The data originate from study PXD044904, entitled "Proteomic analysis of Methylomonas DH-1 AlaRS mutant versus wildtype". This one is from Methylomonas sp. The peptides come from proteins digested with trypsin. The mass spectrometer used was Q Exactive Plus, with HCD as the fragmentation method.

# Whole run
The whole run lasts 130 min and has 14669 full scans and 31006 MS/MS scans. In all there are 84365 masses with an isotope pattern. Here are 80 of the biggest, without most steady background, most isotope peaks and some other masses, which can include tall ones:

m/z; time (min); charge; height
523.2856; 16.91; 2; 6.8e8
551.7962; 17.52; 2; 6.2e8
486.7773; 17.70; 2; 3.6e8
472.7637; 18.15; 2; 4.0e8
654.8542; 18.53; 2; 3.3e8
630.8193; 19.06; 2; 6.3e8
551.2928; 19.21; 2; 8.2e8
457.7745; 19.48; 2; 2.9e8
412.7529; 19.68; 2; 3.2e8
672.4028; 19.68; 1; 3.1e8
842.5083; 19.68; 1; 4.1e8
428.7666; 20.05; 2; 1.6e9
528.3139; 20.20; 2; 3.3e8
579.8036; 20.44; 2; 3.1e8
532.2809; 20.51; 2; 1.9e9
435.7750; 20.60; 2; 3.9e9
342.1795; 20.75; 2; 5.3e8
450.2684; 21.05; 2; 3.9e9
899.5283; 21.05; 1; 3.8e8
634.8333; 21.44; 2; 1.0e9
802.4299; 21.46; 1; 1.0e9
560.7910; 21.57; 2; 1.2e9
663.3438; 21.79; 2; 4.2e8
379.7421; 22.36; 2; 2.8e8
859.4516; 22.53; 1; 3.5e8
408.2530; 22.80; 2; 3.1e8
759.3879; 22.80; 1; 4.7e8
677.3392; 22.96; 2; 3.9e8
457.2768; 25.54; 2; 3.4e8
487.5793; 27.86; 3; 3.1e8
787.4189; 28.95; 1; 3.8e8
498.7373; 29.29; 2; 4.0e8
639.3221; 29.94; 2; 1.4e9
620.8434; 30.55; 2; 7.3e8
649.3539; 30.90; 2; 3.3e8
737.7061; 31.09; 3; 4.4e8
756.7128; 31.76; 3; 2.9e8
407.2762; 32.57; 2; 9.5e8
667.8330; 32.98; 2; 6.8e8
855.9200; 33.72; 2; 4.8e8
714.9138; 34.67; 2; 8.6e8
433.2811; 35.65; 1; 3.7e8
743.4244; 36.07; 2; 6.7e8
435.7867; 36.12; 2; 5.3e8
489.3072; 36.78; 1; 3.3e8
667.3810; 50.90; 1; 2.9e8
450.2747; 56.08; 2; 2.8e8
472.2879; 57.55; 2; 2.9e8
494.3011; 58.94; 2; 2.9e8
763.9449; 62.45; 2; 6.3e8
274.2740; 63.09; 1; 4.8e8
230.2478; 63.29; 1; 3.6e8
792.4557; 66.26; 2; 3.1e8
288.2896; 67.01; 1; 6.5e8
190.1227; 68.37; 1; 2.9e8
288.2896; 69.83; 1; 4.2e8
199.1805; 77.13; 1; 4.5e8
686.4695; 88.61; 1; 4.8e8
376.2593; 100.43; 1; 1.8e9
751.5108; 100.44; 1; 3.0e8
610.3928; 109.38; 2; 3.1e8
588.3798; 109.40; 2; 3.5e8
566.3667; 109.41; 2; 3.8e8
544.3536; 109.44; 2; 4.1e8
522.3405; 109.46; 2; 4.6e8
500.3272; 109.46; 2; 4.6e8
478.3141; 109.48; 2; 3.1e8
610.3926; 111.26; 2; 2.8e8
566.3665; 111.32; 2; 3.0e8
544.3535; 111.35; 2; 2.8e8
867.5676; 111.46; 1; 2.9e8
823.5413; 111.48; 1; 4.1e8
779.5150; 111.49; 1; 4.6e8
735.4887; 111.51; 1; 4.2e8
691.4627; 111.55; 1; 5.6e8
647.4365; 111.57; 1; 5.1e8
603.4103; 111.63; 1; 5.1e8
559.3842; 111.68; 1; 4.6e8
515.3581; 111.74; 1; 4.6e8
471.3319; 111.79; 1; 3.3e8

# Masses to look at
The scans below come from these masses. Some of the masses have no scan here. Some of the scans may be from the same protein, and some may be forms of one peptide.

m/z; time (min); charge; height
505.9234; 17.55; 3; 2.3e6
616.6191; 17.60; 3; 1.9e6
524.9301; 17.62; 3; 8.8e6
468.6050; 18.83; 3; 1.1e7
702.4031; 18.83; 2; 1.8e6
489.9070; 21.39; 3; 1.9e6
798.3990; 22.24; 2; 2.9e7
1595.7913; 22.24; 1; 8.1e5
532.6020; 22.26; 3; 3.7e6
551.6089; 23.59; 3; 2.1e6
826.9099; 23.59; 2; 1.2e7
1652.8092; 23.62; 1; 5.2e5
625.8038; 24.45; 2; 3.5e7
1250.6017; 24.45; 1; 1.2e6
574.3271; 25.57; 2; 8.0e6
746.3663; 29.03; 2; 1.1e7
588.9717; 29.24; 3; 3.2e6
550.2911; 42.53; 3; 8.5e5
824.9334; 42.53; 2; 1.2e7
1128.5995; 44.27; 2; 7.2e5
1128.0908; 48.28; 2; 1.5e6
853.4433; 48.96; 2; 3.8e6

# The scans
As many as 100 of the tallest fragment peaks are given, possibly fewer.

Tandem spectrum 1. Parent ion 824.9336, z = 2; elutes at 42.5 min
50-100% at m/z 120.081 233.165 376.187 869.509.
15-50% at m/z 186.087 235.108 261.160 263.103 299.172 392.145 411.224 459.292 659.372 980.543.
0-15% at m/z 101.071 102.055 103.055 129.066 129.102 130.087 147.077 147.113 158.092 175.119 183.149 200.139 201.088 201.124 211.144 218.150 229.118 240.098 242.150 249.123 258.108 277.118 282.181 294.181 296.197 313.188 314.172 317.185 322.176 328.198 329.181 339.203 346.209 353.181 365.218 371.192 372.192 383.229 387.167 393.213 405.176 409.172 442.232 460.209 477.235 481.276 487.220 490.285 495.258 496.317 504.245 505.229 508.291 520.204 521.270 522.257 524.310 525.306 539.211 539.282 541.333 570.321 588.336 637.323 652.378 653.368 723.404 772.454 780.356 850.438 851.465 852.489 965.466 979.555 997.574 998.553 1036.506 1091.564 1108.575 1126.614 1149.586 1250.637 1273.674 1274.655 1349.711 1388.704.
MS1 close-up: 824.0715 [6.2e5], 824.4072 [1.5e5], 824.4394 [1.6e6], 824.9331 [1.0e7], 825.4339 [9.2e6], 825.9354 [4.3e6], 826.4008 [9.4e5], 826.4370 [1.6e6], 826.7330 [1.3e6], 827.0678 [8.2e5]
What each peak is: Q immonium at 101.071, E immonium at 102.055, F immonium at 120.081, y1-H2O at 129.102, y1-NH3 at 130.087, y1 at 147.113, internal PI-CO at 183.149, y2-H2O at 200.139, internal AE at 201.088, y2-NH3 at 201.124, internal PI at 211.144, y2 at 218.150, internal LD at 229.118, a2 at 233.165, internal DF-CO at 235.108, internal EQ-H2O at 240.098, internal LQ at 242.150, internal FE-CO at 249.123, internal EQ at 258.108, b2 at 261.160, internal DF at 263.103, internal FE at 277.118, internal PIA at 282.181, internal LQA at 313.188, internal IAE at 314.172, y3-H2O at 328.198, y3-NH3 at 329.181, internal QPI at 339.203, y3 at 346.209, internal ELQ-H2O at 353.181, internal ELQ at 371.192, b3 at 376.187, internal FEQ-H2O at 387.167, internal DFE at 392.145, internal FEQ at 405.176, internal PIAE at 411.224, internal AELQ at 442.232, y4 at 459.292, y9-H2O^2 at 490.285, internal LDFE at 505.229, internal DFEQ at 520.204, internal PIAEL at 524.310, y5-H2O at 570.321, y5 at 588.336, y6 at 659.372, y7 at 772.454, b6 at 780.356, y8-NH3 at 852.489, y8 at 869.509, y9-H2O at 979.555, y9-NH3 at 980.543, y9 at 997.574, y10 at 1126.614, y11 at 1273.674, y12 at 1388.704
Potential peptides:
- FLDFEQPIAELQAK (99%)

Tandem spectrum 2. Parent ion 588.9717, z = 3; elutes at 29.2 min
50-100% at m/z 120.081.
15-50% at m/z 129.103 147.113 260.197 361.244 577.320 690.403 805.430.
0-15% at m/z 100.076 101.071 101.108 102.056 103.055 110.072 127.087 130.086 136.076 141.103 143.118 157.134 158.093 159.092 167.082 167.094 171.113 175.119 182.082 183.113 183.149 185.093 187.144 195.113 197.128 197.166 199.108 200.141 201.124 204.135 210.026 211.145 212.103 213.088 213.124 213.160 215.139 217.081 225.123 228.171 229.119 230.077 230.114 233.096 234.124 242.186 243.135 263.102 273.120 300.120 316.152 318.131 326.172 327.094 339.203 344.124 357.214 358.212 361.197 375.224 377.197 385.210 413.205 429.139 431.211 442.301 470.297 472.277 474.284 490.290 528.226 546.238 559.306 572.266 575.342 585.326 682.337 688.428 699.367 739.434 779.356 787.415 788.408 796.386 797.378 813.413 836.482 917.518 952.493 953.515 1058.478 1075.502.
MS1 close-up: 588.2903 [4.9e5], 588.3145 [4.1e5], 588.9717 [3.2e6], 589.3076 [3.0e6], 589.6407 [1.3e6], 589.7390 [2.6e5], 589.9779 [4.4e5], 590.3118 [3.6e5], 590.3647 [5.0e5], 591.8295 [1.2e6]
What each peak is: a1 at 101.108, E immonium at 102.056, F immonium at 120.081, y1-H2O at 129.103, y1-NH3 at 130.086, y1 at 147.113, internal IS-H2O at 183.113, internal TL-CO at 187.144, internal TL-H2O at 197.128, internal IS at 201.124, b2-NH3 at 211.145, internal TL at 215.139, internal SE at 217.081, internal EL-H2O at 225.123, b2 at 228.171, internal VE at 229.119, internal DN at 230.077, y2-H2O at 242.186, internal EL at 243.135, y2 at 260.197, internal FD at 263.102, internal SET-H2O at 300.120, internal DIS at 316.152, internal SET at 318.131, b3-H2O at 339.203, b3 at 357.214, y3 at 361.244, internal ISET at 431.211, a4 at 442.301, b4 at 470.297, y4-H2O at 472.277, y4 at 490.290, y5-H2O at 559.306, y5 at 577.320, b5 at 585.326, b6-NH3 at 682.337, y6 at 690.403, b6 at 699.367, y7-H2O at 787.415, y7-NH3 at 788.408, b7-NH3 at 796.386, y7 at 805.430, b7 at 813.413, y8 at 952.493, b9-NH3 at 1058.478, b9 at 1075.502
Potential peptides:
- KVELDNNFDISETLK (99%)

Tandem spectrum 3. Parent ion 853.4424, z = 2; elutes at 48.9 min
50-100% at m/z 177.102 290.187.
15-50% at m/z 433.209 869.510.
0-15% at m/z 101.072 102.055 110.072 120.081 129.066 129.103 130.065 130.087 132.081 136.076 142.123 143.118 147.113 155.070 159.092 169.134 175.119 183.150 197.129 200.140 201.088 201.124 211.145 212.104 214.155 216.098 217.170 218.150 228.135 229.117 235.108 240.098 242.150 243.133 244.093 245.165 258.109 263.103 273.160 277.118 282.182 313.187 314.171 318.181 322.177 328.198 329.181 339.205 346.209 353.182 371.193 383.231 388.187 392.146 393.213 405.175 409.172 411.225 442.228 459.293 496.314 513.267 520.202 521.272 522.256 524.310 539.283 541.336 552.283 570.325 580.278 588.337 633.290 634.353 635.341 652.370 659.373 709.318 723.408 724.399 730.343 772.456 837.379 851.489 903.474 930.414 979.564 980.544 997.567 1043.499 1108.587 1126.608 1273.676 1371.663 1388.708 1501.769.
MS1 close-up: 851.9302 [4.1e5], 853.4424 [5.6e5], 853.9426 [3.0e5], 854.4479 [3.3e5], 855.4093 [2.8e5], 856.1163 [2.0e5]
Relative to scan 1, this peptide measures about 57.02 Da heavier. The peaks in common include that scan's y5, y6, y7, y8, y9, y10, y11 and y12. Moved by the same mass: that scan's b2 to 318.181, b3 to 433.209, b6 to 837.379.
What each peak is: Q immonium at 101.072, E immonium at 102.055, F immonium at 120.081, y1-H2O at 129.103, y1-NH3 at 130.087, y1 at 147.113, a1 at 177.102, internal PI-CO at 183.150, y2-H2O at 200.140, internal AE at 201.088, y2-NH3 at 201.124, internal PI at 211.145, internal LQ-CO at 214.155, y2 at 218.150, internal LD at 229.117, internal DF-CO at 235.108, internal EQ-H2O at 240.098, internal LQ at 242.150, internal EL at 243.133, internal EQ at 258.109, internal DF at 263.103, internal FE at 277.118, internal PIA at 282.182, a2 at 290.187, internal LQA at 313.187, internal IAE at 314.171, b2 at 318.181, y3-H2O at 328.198, y3-NH3 at 329.181, internal QPI at 339.205, y3 at 346.209, internal ELQ-H2O at 353.182, internal ELQ at 371.193, internal DFE at 392.146, internal FEQ at 405.175, internal PIAE at 411.225, b3 at 433.209, internal AELQ at 442.228, y4 at 459.293, internal DFEQ at 520.202, internal PIAEL at 524.310, a4 at 552.283, y5-H2O at 570.325, b4 at 580.278, y5 at 588.337, internal PIAELQ at 652.370, y6 at 659.373, b5 at 709.318, y7 at 772.456, b6 at 837.379, y8 at 869.510, y9-H2O at 979.564, y9-NH3 at 980.544, y9 at 997.567, y10 at 1126.608, y11 at 1273.676, y12 at 1388.708
Potential peptides:
- (cam)-FLDFEQPIAELQAK (75%)

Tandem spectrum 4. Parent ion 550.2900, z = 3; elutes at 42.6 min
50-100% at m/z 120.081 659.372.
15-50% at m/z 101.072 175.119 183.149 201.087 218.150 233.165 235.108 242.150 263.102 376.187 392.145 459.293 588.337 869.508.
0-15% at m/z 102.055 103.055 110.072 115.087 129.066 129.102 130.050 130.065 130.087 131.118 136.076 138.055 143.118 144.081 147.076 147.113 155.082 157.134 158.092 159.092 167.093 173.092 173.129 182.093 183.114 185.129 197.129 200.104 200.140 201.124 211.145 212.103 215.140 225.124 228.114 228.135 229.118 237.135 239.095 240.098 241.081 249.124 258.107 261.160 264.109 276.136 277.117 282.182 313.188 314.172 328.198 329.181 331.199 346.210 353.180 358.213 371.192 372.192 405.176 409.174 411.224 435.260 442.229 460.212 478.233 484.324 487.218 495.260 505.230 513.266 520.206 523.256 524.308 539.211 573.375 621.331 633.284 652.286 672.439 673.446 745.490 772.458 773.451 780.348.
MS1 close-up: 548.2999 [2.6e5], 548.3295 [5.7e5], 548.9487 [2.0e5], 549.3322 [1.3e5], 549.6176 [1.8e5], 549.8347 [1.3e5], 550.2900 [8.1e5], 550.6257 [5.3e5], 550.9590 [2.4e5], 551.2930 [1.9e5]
The same neutral mass as scan 1, in a different charge state and at about the same time. Recurring here: that scan's y1, y2, y3, y4, y5, y6, y7 and y8.
What each peak is: Q immonium at 101.072, E immonium at 102.055, F immonium at 120.081, y1-H2O at 129.102, y1-NH3 at 130.087, y1 at 147.113, internal IA-CO at 157.134, internal AE-CO at 173.092, internal PI-CO at 183.149, internal IA at 185.129, internal QA at 200.104, y2-H2O at 200.140, internal AE at 201.087, y2-NH3 at 201.124, internal PI at 211.145, y2 at 218.150, internal LD at 229.118, a2 at 233.165, internal DF-CO at 235.108, internal EQ-H2O at 240.098, internal LQ at 242.150, internal FE-CO at 249.124, internal EQ at 258.107, b2 at 261.160, internal DF at 263.102, internal FE at 277.117, internal PIA at 282.182, internal LQA at 313.188, internal IAE at 314.172, y3-H2O at 328.198, y3-NH3 at 329.181, y3 at 346.210, internal ELQ-H2O at 353.180, internal ELQ at 371.192, b3 at 376.187, internal DFE at 392.145, internal FEQ at 405.176, internal PIAE at 411.224, y8^2 at 435.260, internal AELQ at 442.229, y4 at 459.293, a4 at 495.260, internal LDFE at 505.230, internal DFEQ at 520.206, b4 at 523.256, internal PIAEL at 524.308, y5 at 588.337, y6 at 659.372, y7 at 772.458, y8 at 869.508
Potential peptides:
- FLDFEQPIAELQAK (99%)

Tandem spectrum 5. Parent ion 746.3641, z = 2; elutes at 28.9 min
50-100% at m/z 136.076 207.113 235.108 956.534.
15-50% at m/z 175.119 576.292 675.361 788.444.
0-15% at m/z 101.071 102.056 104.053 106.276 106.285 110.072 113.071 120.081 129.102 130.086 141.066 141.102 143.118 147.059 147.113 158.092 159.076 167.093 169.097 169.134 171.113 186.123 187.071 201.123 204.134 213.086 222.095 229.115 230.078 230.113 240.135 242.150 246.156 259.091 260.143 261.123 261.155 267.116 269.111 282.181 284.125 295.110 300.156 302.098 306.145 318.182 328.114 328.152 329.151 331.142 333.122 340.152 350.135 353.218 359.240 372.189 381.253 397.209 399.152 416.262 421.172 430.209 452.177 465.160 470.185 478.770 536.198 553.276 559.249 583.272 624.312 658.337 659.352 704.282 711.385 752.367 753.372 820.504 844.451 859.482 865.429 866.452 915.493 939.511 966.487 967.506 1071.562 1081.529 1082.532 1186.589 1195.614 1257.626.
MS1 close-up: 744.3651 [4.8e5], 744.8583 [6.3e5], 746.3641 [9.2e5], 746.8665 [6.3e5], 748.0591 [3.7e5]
What each peak is: Y immonium at 136.076, internal PA-CO at 141.102, internal GL-CO at 143.118, y1-NH3 at 158.092, internal AD-CO at 159.076, internal PA at 169.097, internal GL at 171.113, y1 at 175.119, internal AD at 187.071, a2 at 207.113, internal DP at 213.086, b2 at 235.108, internal GLA at 242.150, y2 at 246.156, internal PAI at 282.181, internal DPA at 284.125, internal ADD at 302.098, b3 at 306.145, internal DDP at 328.114, internal C(cam)GL at 331.142, internal YAD at 350.135, y3 at 359.240, internal PAIV at 381.253, internal DPAI at 397.209, internal ADDP at 399.152, y4 at 416.262, b4 at 421.172, internal IVC(cam)G at 430.209, internal YADD at 465.160, y9^2 at 478.770, b5 at 536.198, y5 at 576.292, y6-NH3 at 658.337, y6 at 675.361, b7 at 704.282, y7 at 788.444, y8 at 859.482, y9-NH3 at 939.511, y9 at 956.534, y10 at 1071.562, y11 at 1186.589, y12 at 1257.626
Potential peptides:
- AYADDPAIVC(cam)GLAR (99%)

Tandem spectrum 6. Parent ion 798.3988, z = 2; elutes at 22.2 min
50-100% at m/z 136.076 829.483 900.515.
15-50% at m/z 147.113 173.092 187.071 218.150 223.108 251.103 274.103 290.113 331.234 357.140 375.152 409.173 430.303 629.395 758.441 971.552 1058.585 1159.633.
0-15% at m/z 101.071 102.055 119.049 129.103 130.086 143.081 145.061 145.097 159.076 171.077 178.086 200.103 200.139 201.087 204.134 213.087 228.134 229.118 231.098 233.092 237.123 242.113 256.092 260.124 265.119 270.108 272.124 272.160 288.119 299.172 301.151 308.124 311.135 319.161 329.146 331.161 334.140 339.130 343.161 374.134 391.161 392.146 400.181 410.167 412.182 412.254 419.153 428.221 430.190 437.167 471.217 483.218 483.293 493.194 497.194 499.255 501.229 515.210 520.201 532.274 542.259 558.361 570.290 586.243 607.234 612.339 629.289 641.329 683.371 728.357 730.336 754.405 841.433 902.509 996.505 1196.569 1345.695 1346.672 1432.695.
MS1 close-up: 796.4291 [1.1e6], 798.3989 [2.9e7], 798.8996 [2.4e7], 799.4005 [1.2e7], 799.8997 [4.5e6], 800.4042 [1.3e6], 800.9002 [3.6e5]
What each peak is: Q immonium at 101.071, E immonium at 102.055, y1-H2O at 129.103, y1-NH3 at 130.086, Y immonium at 136.076, internal AA at 143.081, internal SG at 145.061, y1 at 147.113, internal SA at 159.076, internal GE at 187.071, internal AQ at 200.103, y2-H2O at 200.139, internal AE at 201.087, internal ET-H2O at 213.087, y2 at 218.150, a2 at 223.108, internal QV at 228.134, internal ET at 231.098, b2-H2O at 233.092, internal TSA-H2O at 242.113, b2 at 251.103, internal SGE-H2O at 256.092, internal TSA at 260.124, internal GET-H2O at 270.108, internal AAE at 272.124, internal SGE at 274.103, internal GET at 288.119, b3-H2O at 290.113, internal AQV at 299.172, internal SAAA at 301.151, b3 at 308.124, internal EAQ-H2O at 311.135, internal EAQ at 329.146, internal TSAA at 331.161, y3 at 331.234, internal AAAE at 343.161, internal SGET at 375.152, internal AEAQ at 400.181, a4 at 409.173, internal AQVL at 412.254, b4-H2O at 419.153, y4 at 430.303, b4 at 437.167, b5-H2O at 520.201, y5 at 558.361, b6-H2O at 607.234, y6 at 629.395, y7 at 758.441, y8 at 829.483, y9 at 900.515, y10 at 971.552, y11 at 1058.585, y12 at 1159.633, y14 at 1345.695
Potential peptides:
- YSGETSAAAEAQVLAK (99%)
Probable co-eluting peptide: TAVEAETYTVNVDGK [z=2] - b2 at 173.092, y2 at 204.134, b3 at 272.160, y3 at 319.161, y5 at 532.274, y9 at 996.505

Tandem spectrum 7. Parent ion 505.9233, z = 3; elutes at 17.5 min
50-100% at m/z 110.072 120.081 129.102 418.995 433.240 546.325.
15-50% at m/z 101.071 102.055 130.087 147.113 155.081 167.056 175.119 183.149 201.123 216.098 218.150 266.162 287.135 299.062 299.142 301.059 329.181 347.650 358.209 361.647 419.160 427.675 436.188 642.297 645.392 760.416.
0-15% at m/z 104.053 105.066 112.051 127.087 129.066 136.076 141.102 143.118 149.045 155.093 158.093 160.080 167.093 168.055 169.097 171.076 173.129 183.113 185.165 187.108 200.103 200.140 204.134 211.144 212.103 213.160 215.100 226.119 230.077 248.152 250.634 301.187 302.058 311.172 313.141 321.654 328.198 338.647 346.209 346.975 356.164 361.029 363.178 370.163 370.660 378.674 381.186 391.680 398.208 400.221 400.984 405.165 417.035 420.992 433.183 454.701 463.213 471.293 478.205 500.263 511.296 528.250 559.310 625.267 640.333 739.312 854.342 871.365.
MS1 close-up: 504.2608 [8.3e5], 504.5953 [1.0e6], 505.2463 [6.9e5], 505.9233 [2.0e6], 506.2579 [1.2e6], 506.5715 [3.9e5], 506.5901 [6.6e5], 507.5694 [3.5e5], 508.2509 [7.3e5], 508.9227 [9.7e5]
What each peak is: Q immonium at 101.071, H immonium at 110.072, F immonium at 120.081, y1-H2O at 129.102, y1-NH3 at 130.087, y1 at 147.113, internal VL-CO at 185.165, internal DV-CO at 187.108, internal QA at 200.103, y2-H2O at 200.140, y2-NH3 at 201.123, internal VL at 213.160, internal DV at 215.100, internal SQ at 216.098, y2 at 218.150, internal ND at 230.077, b2-H2O at 248.152, b2 at 266.162, internal SQA at 287.135, b5-NH3^2 at 313.141, b5^2 at 321.654, y3-H2O at 328.198, y3-NH3 at 329.181, y3 at 346.209, b3-H2O at 363.178, b6-NH3^2 at 370.163, b6^2 at 378.674, b3 at 381.186, internal LSQA at 400.221, b7-NH3^2 at 427.675, y4 at 433.240, b7^2 at 436.188, y5 at 546.325, b5-NH3 at 625.267, b5 at 642.297, y6 at 645.392, b6-NH3 at 739.312, y7 at 760.416, b7-NH3 at 854.342, b7 at 871.365
Potential peptides:
- HKDFNNDVLSQAK (99%)

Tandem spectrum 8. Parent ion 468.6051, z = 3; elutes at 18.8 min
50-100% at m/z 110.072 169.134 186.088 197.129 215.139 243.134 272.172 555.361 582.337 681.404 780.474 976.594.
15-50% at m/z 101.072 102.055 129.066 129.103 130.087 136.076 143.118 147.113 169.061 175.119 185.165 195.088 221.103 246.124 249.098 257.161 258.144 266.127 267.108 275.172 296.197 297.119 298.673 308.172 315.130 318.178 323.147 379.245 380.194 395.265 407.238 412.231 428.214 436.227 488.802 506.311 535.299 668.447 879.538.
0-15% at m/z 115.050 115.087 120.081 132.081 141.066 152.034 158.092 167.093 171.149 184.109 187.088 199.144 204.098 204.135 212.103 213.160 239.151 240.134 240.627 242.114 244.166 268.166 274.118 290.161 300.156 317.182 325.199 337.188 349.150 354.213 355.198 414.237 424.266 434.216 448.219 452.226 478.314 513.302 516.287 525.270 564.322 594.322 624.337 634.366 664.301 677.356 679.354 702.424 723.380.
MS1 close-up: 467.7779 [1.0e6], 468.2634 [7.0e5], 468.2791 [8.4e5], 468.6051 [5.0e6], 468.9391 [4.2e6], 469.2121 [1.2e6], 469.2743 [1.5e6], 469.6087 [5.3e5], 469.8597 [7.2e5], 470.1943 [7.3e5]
What each peak is: Q immonium at 101.072, E immonium at 102.055, H immonium at 110.072, y1-H2O at 129.103, y1-NH3 at 130.087, y1 at 147.113, a2 at 215.139, b2 at 243.134, y2-H2O at 257.161, y2-NH3 at 258.144, y2 at 275.172, internal PVV at 296.197, internal EGQ-H2O at 297.119, b3 at 300.156, internal IGH at 308.172, internal EGQ at 315.130, internal GHQ at 323.147, internal PVVV at 395.265, internal VIGH at 407.238, y3 at 412.231, b4 at 428.214, y4-NH3 at 452.226, y9^2 at 488.802, b5 at 525.270, y5 at 582.337, b6 at 624.337, y6 at 681.404, y7 at 780.474, y8 at 879.538, y9 at 976.594
Potential peptides:
- LEGQPVVVIGHQK (99%)

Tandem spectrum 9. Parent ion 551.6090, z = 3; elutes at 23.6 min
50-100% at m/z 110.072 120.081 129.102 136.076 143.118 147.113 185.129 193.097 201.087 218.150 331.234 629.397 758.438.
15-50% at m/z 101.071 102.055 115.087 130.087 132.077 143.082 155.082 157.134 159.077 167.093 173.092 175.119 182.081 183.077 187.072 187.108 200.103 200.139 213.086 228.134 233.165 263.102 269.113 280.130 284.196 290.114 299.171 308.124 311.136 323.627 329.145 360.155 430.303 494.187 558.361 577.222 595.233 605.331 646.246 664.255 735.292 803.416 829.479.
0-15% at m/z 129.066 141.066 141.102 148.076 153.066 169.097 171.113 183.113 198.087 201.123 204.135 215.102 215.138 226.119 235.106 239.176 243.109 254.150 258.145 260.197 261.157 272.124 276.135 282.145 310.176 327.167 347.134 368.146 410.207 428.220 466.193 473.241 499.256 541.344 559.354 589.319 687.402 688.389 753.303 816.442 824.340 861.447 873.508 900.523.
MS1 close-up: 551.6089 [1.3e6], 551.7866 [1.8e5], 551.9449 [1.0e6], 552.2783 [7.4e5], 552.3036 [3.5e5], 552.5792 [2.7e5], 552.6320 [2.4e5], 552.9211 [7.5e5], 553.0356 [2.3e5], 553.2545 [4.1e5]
Compared with scan 6, this peptide measures about 57.02 Da heavier. Shared peaks include that scan's y2, y3, y4, y5, y6, y7, y8 and y9. Shifted by that mass: that scan's b2 to 308.124, b4 to 494.187.
What each peak is: Q immonium at 101.071, E immonium at 102.055, y1-H2O at 129.102, y1-NH3 at 130.087, Y immonium at 136.076, y1 at 147.113, a1 at 193.097, y2-H2O at 200.139, y2-NH3 at 201.123, y2 at 218.150, internal AAE at 272.124, a2 at 280.130, internal VLA at 284.196, b2-H2O at 290.114, internal AQV at 299.171, b2 at 308.124, internal EAQ-H2O at 311.136, internal EAQ at 329.145, y3 at 331.234, b3-H2O at 347.134, y4 at 430.303, a4 at 466.193, b4 at 494.187, y5 at 558.361, b5-H2O at 577.222, b5 at 595.233, y6 at 629.397, b6-H2O at 664.255, b7-H2O at 735.292, b7 at 753.303, y7 at 758.438, b8 at 824.340, y8 at 829.479, y9 at 900.523
Potential peptides:
- (cam)-YSGETSAAAEAQVLAK (70%)

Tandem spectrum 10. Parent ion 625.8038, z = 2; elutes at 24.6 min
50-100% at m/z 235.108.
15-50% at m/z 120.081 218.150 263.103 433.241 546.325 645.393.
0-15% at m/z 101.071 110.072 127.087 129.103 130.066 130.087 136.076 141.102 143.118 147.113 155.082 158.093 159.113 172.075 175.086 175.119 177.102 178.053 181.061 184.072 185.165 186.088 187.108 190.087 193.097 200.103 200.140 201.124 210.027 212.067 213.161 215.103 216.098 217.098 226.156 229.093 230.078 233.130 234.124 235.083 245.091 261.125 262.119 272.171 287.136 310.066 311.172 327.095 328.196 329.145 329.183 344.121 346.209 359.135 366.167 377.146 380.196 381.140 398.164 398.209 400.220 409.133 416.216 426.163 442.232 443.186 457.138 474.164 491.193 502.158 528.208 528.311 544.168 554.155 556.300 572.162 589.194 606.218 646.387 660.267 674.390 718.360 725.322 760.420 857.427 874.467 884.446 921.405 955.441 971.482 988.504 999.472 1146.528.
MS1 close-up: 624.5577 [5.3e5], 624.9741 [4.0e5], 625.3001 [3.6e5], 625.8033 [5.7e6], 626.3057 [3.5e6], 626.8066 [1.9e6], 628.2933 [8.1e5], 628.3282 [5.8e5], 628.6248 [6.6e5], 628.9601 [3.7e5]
Compared with scan 7, the neutral mass is about 265.16 Da lighter. Recurring here: scan 7's y1, y2, y3, y4, y5, y6 and y7. Moved by the same mass: scan 7's b5 to 377.146 (b3 here), b7 to 606.218 (b5 here).
What each peak is: Q immonium at 101.071, F immonium at 120.081, y1-H2O at 129.103, y1-NH3 at 130.087, y1 at 147.113, internal VL-CO at 185.165, internal DV-CO at 187.108, internal QA at 200.103, y2-H2O at 200.140, y2-NH3 at 201.124, internal VL at 213.161, internal DV at 215.103, internal SQ at 216.098, y2 at 218.150, internal NN at 229.093, internal ND at 230.078, internal FN-CO at 234.124, a2 at 235.108, b2-H2O at 245.091, internal FN at 262.119, b2 at 263.103, internal SQA at 287.136, y3-H2O at 328.196, internal NDV at 329.145, y3-NH3 at 329.183, internal NND at 344.121, y3 at 346.209, b3-H2O at 359.135, b3 at 377.146, internal LSQA at 400.220, y4-NH3 at 416.216, y4 at 433.241, internal NDVL at 442.232, internal NNDV at 443.186, b4-NH3 at 474.164, b4 at 491.193, y5-H2O at 528.311, y5 at 546.325, b5-NH3 at 589.194, b5 at 606.218, y6 at 645.393, y7 at 760.420, y8 at 874.467, y9-NH3 at 971.482, y9 at 988.504
Potential peptides:
- DFNNDVLSQAK (99%)

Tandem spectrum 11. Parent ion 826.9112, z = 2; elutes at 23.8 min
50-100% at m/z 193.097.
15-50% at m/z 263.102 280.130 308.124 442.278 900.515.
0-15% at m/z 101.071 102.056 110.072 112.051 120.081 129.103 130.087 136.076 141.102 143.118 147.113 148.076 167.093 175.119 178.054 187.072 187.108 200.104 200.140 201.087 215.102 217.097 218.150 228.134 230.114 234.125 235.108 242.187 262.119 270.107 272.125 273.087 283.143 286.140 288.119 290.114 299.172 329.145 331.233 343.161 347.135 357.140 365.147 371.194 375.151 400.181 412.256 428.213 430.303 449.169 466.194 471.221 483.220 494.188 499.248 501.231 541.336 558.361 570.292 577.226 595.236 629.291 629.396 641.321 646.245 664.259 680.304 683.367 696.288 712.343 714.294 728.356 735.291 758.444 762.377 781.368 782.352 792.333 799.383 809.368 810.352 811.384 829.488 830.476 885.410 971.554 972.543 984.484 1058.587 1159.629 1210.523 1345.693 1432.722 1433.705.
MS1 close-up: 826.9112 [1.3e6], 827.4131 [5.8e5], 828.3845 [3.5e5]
Relative to scan 6, this peptide measures about 57.02 Da heavier. Recurring here: that scan's y6, y7, y8, y9, y10, y11, y12 and y14. Shifted by that mass: scan 6's b2 to 308.124, b3 to 365.147, b4 to 494.188.
What each peak is: Q immonium at 101.071, E immonium at 102.056, y1-H2O at 129.103, y1-NH3 at 130.087, Y immonium at 136.076, y1 at 147.113, internal GE at 187.072, a1 at 193.097, internal AQ at 200.104, y2-H2O at 200.140, internal AE at 201.087, y2 at 218.150, internal QV at 228.134, internal SAA at 230.114, internal GET-H2O at 270.107, internal AAE at 272.125, a2 at 280.130, internal GET at 288.119, b2-H2O at 290.114, internal AQV at 299.172, b2 at 308.124, internal EAQ at 329.145, y3 at 331.233, internal AAAE at 343.161, b3-H2O at 347.135, b3 at 365.147, internal SGET at 375.151, internal AEAQ at 400.181, internal AQVL at 412.256, internal EAQV at 428.213, y4 at 430.303, a4 at 466.194, b4 at 494.188, y5-NH3 at 541.336, y5 at 558.361, b5-H2O at 577.226, b5 at 595.236, y6 at 629.396, b6-H2O at 664.259, b7-H2O at 735.291, y7 at 758.444, y8 at 829.488, y9 at 900.515, y10 at 971.554, y11 at 1058.587, y12 at 1159.629, y14 at 1345.693, y15 at 1432.722
Potential peptides:
- (cam)-YSGETSAAAEAQVLAK (85%)

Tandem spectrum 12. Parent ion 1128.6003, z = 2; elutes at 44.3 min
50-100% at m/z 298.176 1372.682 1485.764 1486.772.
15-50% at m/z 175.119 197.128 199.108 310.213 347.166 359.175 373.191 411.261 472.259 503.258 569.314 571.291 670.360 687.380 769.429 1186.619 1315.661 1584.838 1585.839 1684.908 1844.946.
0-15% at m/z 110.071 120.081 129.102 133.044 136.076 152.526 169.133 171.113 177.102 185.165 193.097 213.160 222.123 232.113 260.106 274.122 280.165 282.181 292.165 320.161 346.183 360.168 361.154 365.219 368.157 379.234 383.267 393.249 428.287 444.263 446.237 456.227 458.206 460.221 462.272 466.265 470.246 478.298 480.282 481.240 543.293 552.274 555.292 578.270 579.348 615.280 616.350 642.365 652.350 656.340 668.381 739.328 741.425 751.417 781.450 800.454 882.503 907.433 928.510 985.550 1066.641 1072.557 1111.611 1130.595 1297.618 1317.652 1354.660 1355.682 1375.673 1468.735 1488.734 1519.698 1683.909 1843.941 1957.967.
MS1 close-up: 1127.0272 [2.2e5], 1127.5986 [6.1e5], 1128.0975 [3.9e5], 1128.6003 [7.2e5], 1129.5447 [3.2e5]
What each peak is: C(cam) immonium at 133.044, internal PV-CO at 169.133, a2 at 171.113, y1 at 175.119, internal VI-CO at 185.165, internal PV at 197.128, b2 at 199.108, internal VI at 213.160, internal C(cam)V-CO at 232.113, internal C(cam)V at 260.106, internal IC(cam) at 274.122, b3-H2O at 280.165, b3 at 298.176, internal PVI at 310.213, y3 at 347.166, internal C(cam)VV at 359.175, internal VIC(cam) at 373.191, a4 at 383.267, b4-H2O at 393.249, b4 at 411.261, y4 at 446.237, internal PVIC(cam) at 470.246, internal VIC(cam)V at 472.259, y5 at 503.258, a5 at 543.293, internal PVIC(cam)V at 569.314, b5 at 571.291, a6 at 642.365, b6-H2O at 652.350, internal PVIC(cam)VV at 668.381, b6 at 670.360, y7 at 687.380, b7-H2O at 751.417, b7 at 769.429, y11 at 985.550, y14 at 1186.619, y15 at 1315.661, y16 at 1372.682, y17-NH3 at 1468.735, y17 at 1485.764, y17 M+1 at 1486.772, y18 at 1584.838, y18 M+1 at 1585.839, y19 at 1683.909, y19 M+1 at 1684.908, y20 at 1843.941, y20 M+1 at 1844.946
Potential peptides:
- TPVIC(cam)VVIGEGGSGGALAIGVGDR isolated at M+2 (99%)

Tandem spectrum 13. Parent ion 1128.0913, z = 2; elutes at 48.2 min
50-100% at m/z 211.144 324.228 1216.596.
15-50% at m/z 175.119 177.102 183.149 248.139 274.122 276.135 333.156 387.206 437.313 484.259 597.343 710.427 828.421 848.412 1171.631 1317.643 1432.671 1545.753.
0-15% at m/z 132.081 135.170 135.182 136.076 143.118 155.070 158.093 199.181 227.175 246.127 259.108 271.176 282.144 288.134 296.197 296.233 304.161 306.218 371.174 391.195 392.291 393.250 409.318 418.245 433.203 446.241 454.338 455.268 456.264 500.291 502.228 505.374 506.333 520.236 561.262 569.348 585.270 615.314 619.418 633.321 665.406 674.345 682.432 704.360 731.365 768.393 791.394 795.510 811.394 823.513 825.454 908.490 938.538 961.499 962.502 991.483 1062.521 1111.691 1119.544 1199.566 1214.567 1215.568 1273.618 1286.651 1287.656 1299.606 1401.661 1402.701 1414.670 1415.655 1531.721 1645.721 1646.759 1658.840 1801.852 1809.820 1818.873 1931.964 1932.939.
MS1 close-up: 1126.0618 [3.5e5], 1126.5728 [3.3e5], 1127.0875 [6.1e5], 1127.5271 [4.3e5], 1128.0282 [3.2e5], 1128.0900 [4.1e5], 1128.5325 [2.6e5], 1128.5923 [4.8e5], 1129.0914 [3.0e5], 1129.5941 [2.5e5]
What each peak is: Y immonium at 136.076, y1-NH3 at 158.093, y1 at 175.119, a2 at 183.149, internal II-CO at 199.181, b2 at 211.144, internal II at 227.175, internal IC(cam)-CO at 246.127, internal IC(cam) at 274.122, a3 at 296.233, y2 at 304.161, b3-H2O at 306.218, b3 at 324.228, internal IIC(cam) at 387.206, a4 at 409.318, y3 at 433.203, b4 at 437.313, internal PIIC(cam) at 484.259, internal IIC(cam)L at 500.291, y5 at 561.262, a5 at 569.348, b5 at 597.343, y6 at 674.345, a6 at 682.432, b6 at 710.427, y7 at 731.365, y8-NH3 at 811.394, b7 at 823.513, y8 at 828.421, b8 at 938.538, y9 at 991.483, y10 at 1062.521, y11 at 1119.544, y12-NH3 at 1199.566, y12 at 1216.596, y13 at 1317.643, y14-H2O at 1414.670, y14-NH3 at 1415.655, y14 at 1432.671, y15 at 1545.753, y16 at 1658.840, y17-NH3 at 1801.852, y17 at 1818.873, y18 at 1931.964
Potential peptides:
- LPIIC(cam)LIDTPGAYPGIGAEER (99%)

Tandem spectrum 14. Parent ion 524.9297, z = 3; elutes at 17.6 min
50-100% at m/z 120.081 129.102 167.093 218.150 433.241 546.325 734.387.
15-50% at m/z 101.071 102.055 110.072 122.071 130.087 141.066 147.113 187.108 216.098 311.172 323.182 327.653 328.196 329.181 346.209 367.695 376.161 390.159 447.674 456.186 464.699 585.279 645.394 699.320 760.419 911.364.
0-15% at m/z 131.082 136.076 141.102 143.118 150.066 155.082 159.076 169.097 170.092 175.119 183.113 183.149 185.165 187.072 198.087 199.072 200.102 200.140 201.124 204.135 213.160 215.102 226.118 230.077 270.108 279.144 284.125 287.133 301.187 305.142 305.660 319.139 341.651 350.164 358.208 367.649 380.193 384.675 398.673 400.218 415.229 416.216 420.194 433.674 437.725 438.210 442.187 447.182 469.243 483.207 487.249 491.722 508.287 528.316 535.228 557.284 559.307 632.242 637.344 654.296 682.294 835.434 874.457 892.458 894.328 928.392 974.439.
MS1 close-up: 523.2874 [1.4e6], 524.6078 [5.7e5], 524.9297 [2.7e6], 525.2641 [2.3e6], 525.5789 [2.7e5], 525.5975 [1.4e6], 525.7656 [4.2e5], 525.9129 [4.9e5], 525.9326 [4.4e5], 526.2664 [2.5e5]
What each peak is: Q immonium at 101.071, H immonium at 110.072, F immonium at 120.081, y1-H2O at 129.102, y1-NH3 at 130.087, y1 at 147.113, a1 at 167.093, internal VL-CO at 185.165, internal DV-CO at 187.108, internal SQ-H2O at 198.087, internal QA at 200.102, y2-H2O at 200.140, y2-NH3 at 201.124, internal VL at 213.160, internal DV at 215.102, internal SQ at 216.098, y2 at 218.150, internal ND at 230.077, internal SQA at 287.133, b2 at 323.182, y3-H2O at 328.196, y3-NH3 at 329.181, b5-NH3^2 at 341.651, y3 at 346.209, b5^2 at 350.164, internal FNN at 376.161, b6-NH3^2 at 398.673, internal LSQA at 400.218, y4-H2O at 415.229, y4-NH3 at 416.216, b3-H2O at 420.194, y4 at 433.241, b3 at 438.210, b7-NH3^2 at 456.186, b7^2 at 464.699, y5-H2O at 528.316, y5 at 546.325, a4 at 557.284, b4 at 585.279, y6 at 645.394, b5-NH3 at 682.294, b5 at 699.320, y7 at 760.419, y8 at 874.457, b7-NH3 at 911.364, b7 at 928.392
Potential peptides:
- H(cam)KDFNNDVLSQAK (35%)
- (cam)-HKDFNNDVLSQAK (30%)
- HK(cam)DFNNDVLSQAK (10%)

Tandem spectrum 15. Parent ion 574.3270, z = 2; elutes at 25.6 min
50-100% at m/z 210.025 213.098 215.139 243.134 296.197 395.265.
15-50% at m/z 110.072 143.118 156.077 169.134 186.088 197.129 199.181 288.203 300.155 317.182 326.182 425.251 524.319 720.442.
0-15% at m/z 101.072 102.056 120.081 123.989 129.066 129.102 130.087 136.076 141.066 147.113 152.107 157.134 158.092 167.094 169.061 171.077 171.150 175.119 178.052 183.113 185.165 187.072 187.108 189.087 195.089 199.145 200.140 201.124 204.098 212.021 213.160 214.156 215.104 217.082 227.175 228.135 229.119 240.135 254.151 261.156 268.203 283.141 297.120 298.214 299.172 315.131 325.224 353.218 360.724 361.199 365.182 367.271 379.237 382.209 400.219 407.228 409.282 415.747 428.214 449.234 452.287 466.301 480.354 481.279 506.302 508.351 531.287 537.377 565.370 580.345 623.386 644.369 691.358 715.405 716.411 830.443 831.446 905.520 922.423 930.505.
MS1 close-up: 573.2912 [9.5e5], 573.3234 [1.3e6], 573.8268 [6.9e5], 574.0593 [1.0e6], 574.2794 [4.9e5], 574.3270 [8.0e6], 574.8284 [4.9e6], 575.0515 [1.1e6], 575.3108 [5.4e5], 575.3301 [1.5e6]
Against scan 8, the neutral mass is about 256.15 Da lighter. The peaks in common include that scan's b2, b3 and b4. Shifted by that mass: scan 8's y3 to 156.077 (y1 here), y5 to 326.182 (y3 here), y6 to 425.251 (y4 here), y7 to 524.319 (y5 here), y8 to 623.386 (y6 here).
What each peak is: Q immonium at 101.072, E immonium at 102.056, H immonium at 110.072, y1 at 156.077, y2-H2O at 195.089, y2 at 213.098, a2 at 215.139, b2 at 243.134, internal GQP at 283.141, internal PVV at 296.197, internal EGQ-H2O at 297.120, internal VVV at 298.214, b3 at 300.155, internal EGQ at 315.131, y3 at 326.182, y7^2 at 360.724, internal GQPV at 382.209, internal PVVV at 395.265, a4 at 400.219, y4 at 425.251, b4 at 428.214, internal PVVVI at 508.351, y5 at 524.319, internal PVVVIG at 565.370, y6 at 623.386, y7 at 720.442, y9 at 905.520
Potential peptides:
- LEGQPVVVIGH (99%)

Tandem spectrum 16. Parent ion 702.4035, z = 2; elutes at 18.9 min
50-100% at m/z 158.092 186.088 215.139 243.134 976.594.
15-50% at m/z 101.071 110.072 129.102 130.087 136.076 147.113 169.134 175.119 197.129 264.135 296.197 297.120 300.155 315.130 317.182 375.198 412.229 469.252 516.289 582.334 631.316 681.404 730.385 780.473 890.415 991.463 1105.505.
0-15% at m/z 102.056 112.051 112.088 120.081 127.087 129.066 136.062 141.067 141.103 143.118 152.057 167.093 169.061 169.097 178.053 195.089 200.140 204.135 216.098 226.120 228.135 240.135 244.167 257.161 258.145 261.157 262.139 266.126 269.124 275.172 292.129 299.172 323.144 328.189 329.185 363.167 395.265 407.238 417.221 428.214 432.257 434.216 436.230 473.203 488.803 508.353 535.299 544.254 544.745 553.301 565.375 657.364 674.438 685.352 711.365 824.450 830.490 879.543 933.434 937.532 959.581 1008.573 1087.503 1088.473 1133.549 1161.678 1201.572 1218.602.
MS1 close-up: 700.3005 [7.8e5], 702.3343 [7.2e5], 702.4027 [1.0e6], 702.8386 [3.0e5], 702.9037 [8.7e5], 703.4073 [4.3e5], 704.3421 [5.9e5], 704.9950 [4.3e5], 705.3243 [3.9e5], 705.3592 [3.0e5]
Same neutral mass as scan 8, at another charge and at about the same time. Recurring here: that scan's y2, y3, y5, y6, y7, y8, y9 and y9^2.
What each peak is: Q immonium at 101.071, E immonium at 102.056, H immonium at 110.072, y1-H2O at 129.102, y1-NH3 at 130.087, y1 at 147.113, a2 at 215.139, b2 at 243.134, y2-H2O at 257.161, y2-NH3 at 258.145, y2 at 275.172, internal PVV at 296.197, internal EGQ-H2O at 297.120, b3 at 300.155, internal EGQ at 315.130, internal GHQ at 323.144, internal PVVV at 395.265, internal VIGH at 407.238, y3 at 412.229, b4 at 428.214, internal IGHQ at 436.230, y4 at 469.252, y9^2 at 488.803, internal PVVVI at 508.353, internal PVVVIG at 565.375, y5 at 582.334, y6 at 681.404, y7 at 780.473, y8 at 879.543, y9 at 976.594, y11 at 1161.678
Potential peptides:
- LEGQPVVVIGHQK (99%)

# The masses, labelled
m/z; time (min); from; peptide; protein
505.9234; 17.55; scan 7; HKDFNNDVLSQAK; Uncharacterized protein (A0A177NN00)
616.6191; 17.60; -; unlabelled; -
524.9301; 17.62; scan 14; H(cam)KDFNNDVLSQAK (only a guess); Uncharacterized protein (A0A177NN00), if the peptide is right
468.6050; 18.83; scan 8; LEGQPVVVIGHQK; accA
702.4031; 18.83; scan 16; LEGQPVVVIGHQK; accA
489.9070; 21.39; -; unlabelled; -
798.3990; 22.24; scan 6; YSGETSAAAEAQVLAK; Uncharacterized protein (A0A177NN00)
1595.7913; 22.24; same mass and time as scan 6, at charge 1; YSGETSAAAEAQVLAK; Uncharacterized protein (A0A177NN00)
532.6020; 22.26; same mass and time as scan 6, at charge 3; YSGETSAAAEAQVLAK; Uncharacterized protein (A0A177NN00)
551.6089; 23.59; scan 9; (cam)-YSGETSAAAEAQVLAK (uncertain); Uncharacterized protein (A0A177NN00), if the peptide is right
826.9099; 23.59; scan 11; (cam)-YSGETSAAAEAQVLAK; Uncharacterized protein (A0A177NN00)
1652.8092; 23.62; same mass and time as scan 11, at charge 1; (cam)-YSGETSAAAEAQVLAK; Uncharacterized protein (A0A177NN00)
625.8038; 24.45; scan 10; DFNNDVLSQAK; Uncharacterized protein (A0A177NN00)
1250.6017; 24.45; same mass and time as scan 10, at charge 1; DFNNDVLSQAK; Uncharacterized protein (A0A177NN00)
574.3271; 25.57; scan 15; LEGQPVVVIGH; accA
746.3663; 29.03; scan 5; AYADDPAIVC(cam)GLAR; accA
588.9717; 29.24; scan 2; KVELDNNFDISETLK; accA
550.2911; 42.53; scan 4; FLDFEQPIAELQAK; accA
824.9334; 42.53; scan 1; FLDFEQPIAELQAK; accA
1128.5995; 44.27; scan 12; TPVIC(cam)VVIGEGGSGGALAIGVGDR isolated at M+2; accA
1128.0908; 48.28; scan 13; LPIIC(cam)LIDTPGAYPGIGAEER; accA
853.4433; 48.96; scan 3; (cam)-FLDFEQPIAELQAK (uncertain); accA, if the peptide is right

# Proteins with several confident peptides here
- Scans 1, 2, 4, 5, 8, 12, 13, 15 and 16: 7 peptides of Acetyl-coenzyme A carboxylase carboxyl transferase subunit alpha (accA, A0A291IG59, Methylomonas koyamae). These scans cover residues 5-18, 24-38, 91-117, 152-172 and 190-213 of its 325 residues. Scan 3 may belong here too.
- Scans 6, 7, 10 and 11: 3 peptides of Uncharacterized protein (A1507_09450, A0A177NN00, Methylomonas koyamae). These scans cover residues 37-65 of its 65 residues. Scans 9 and 14 may belong here too.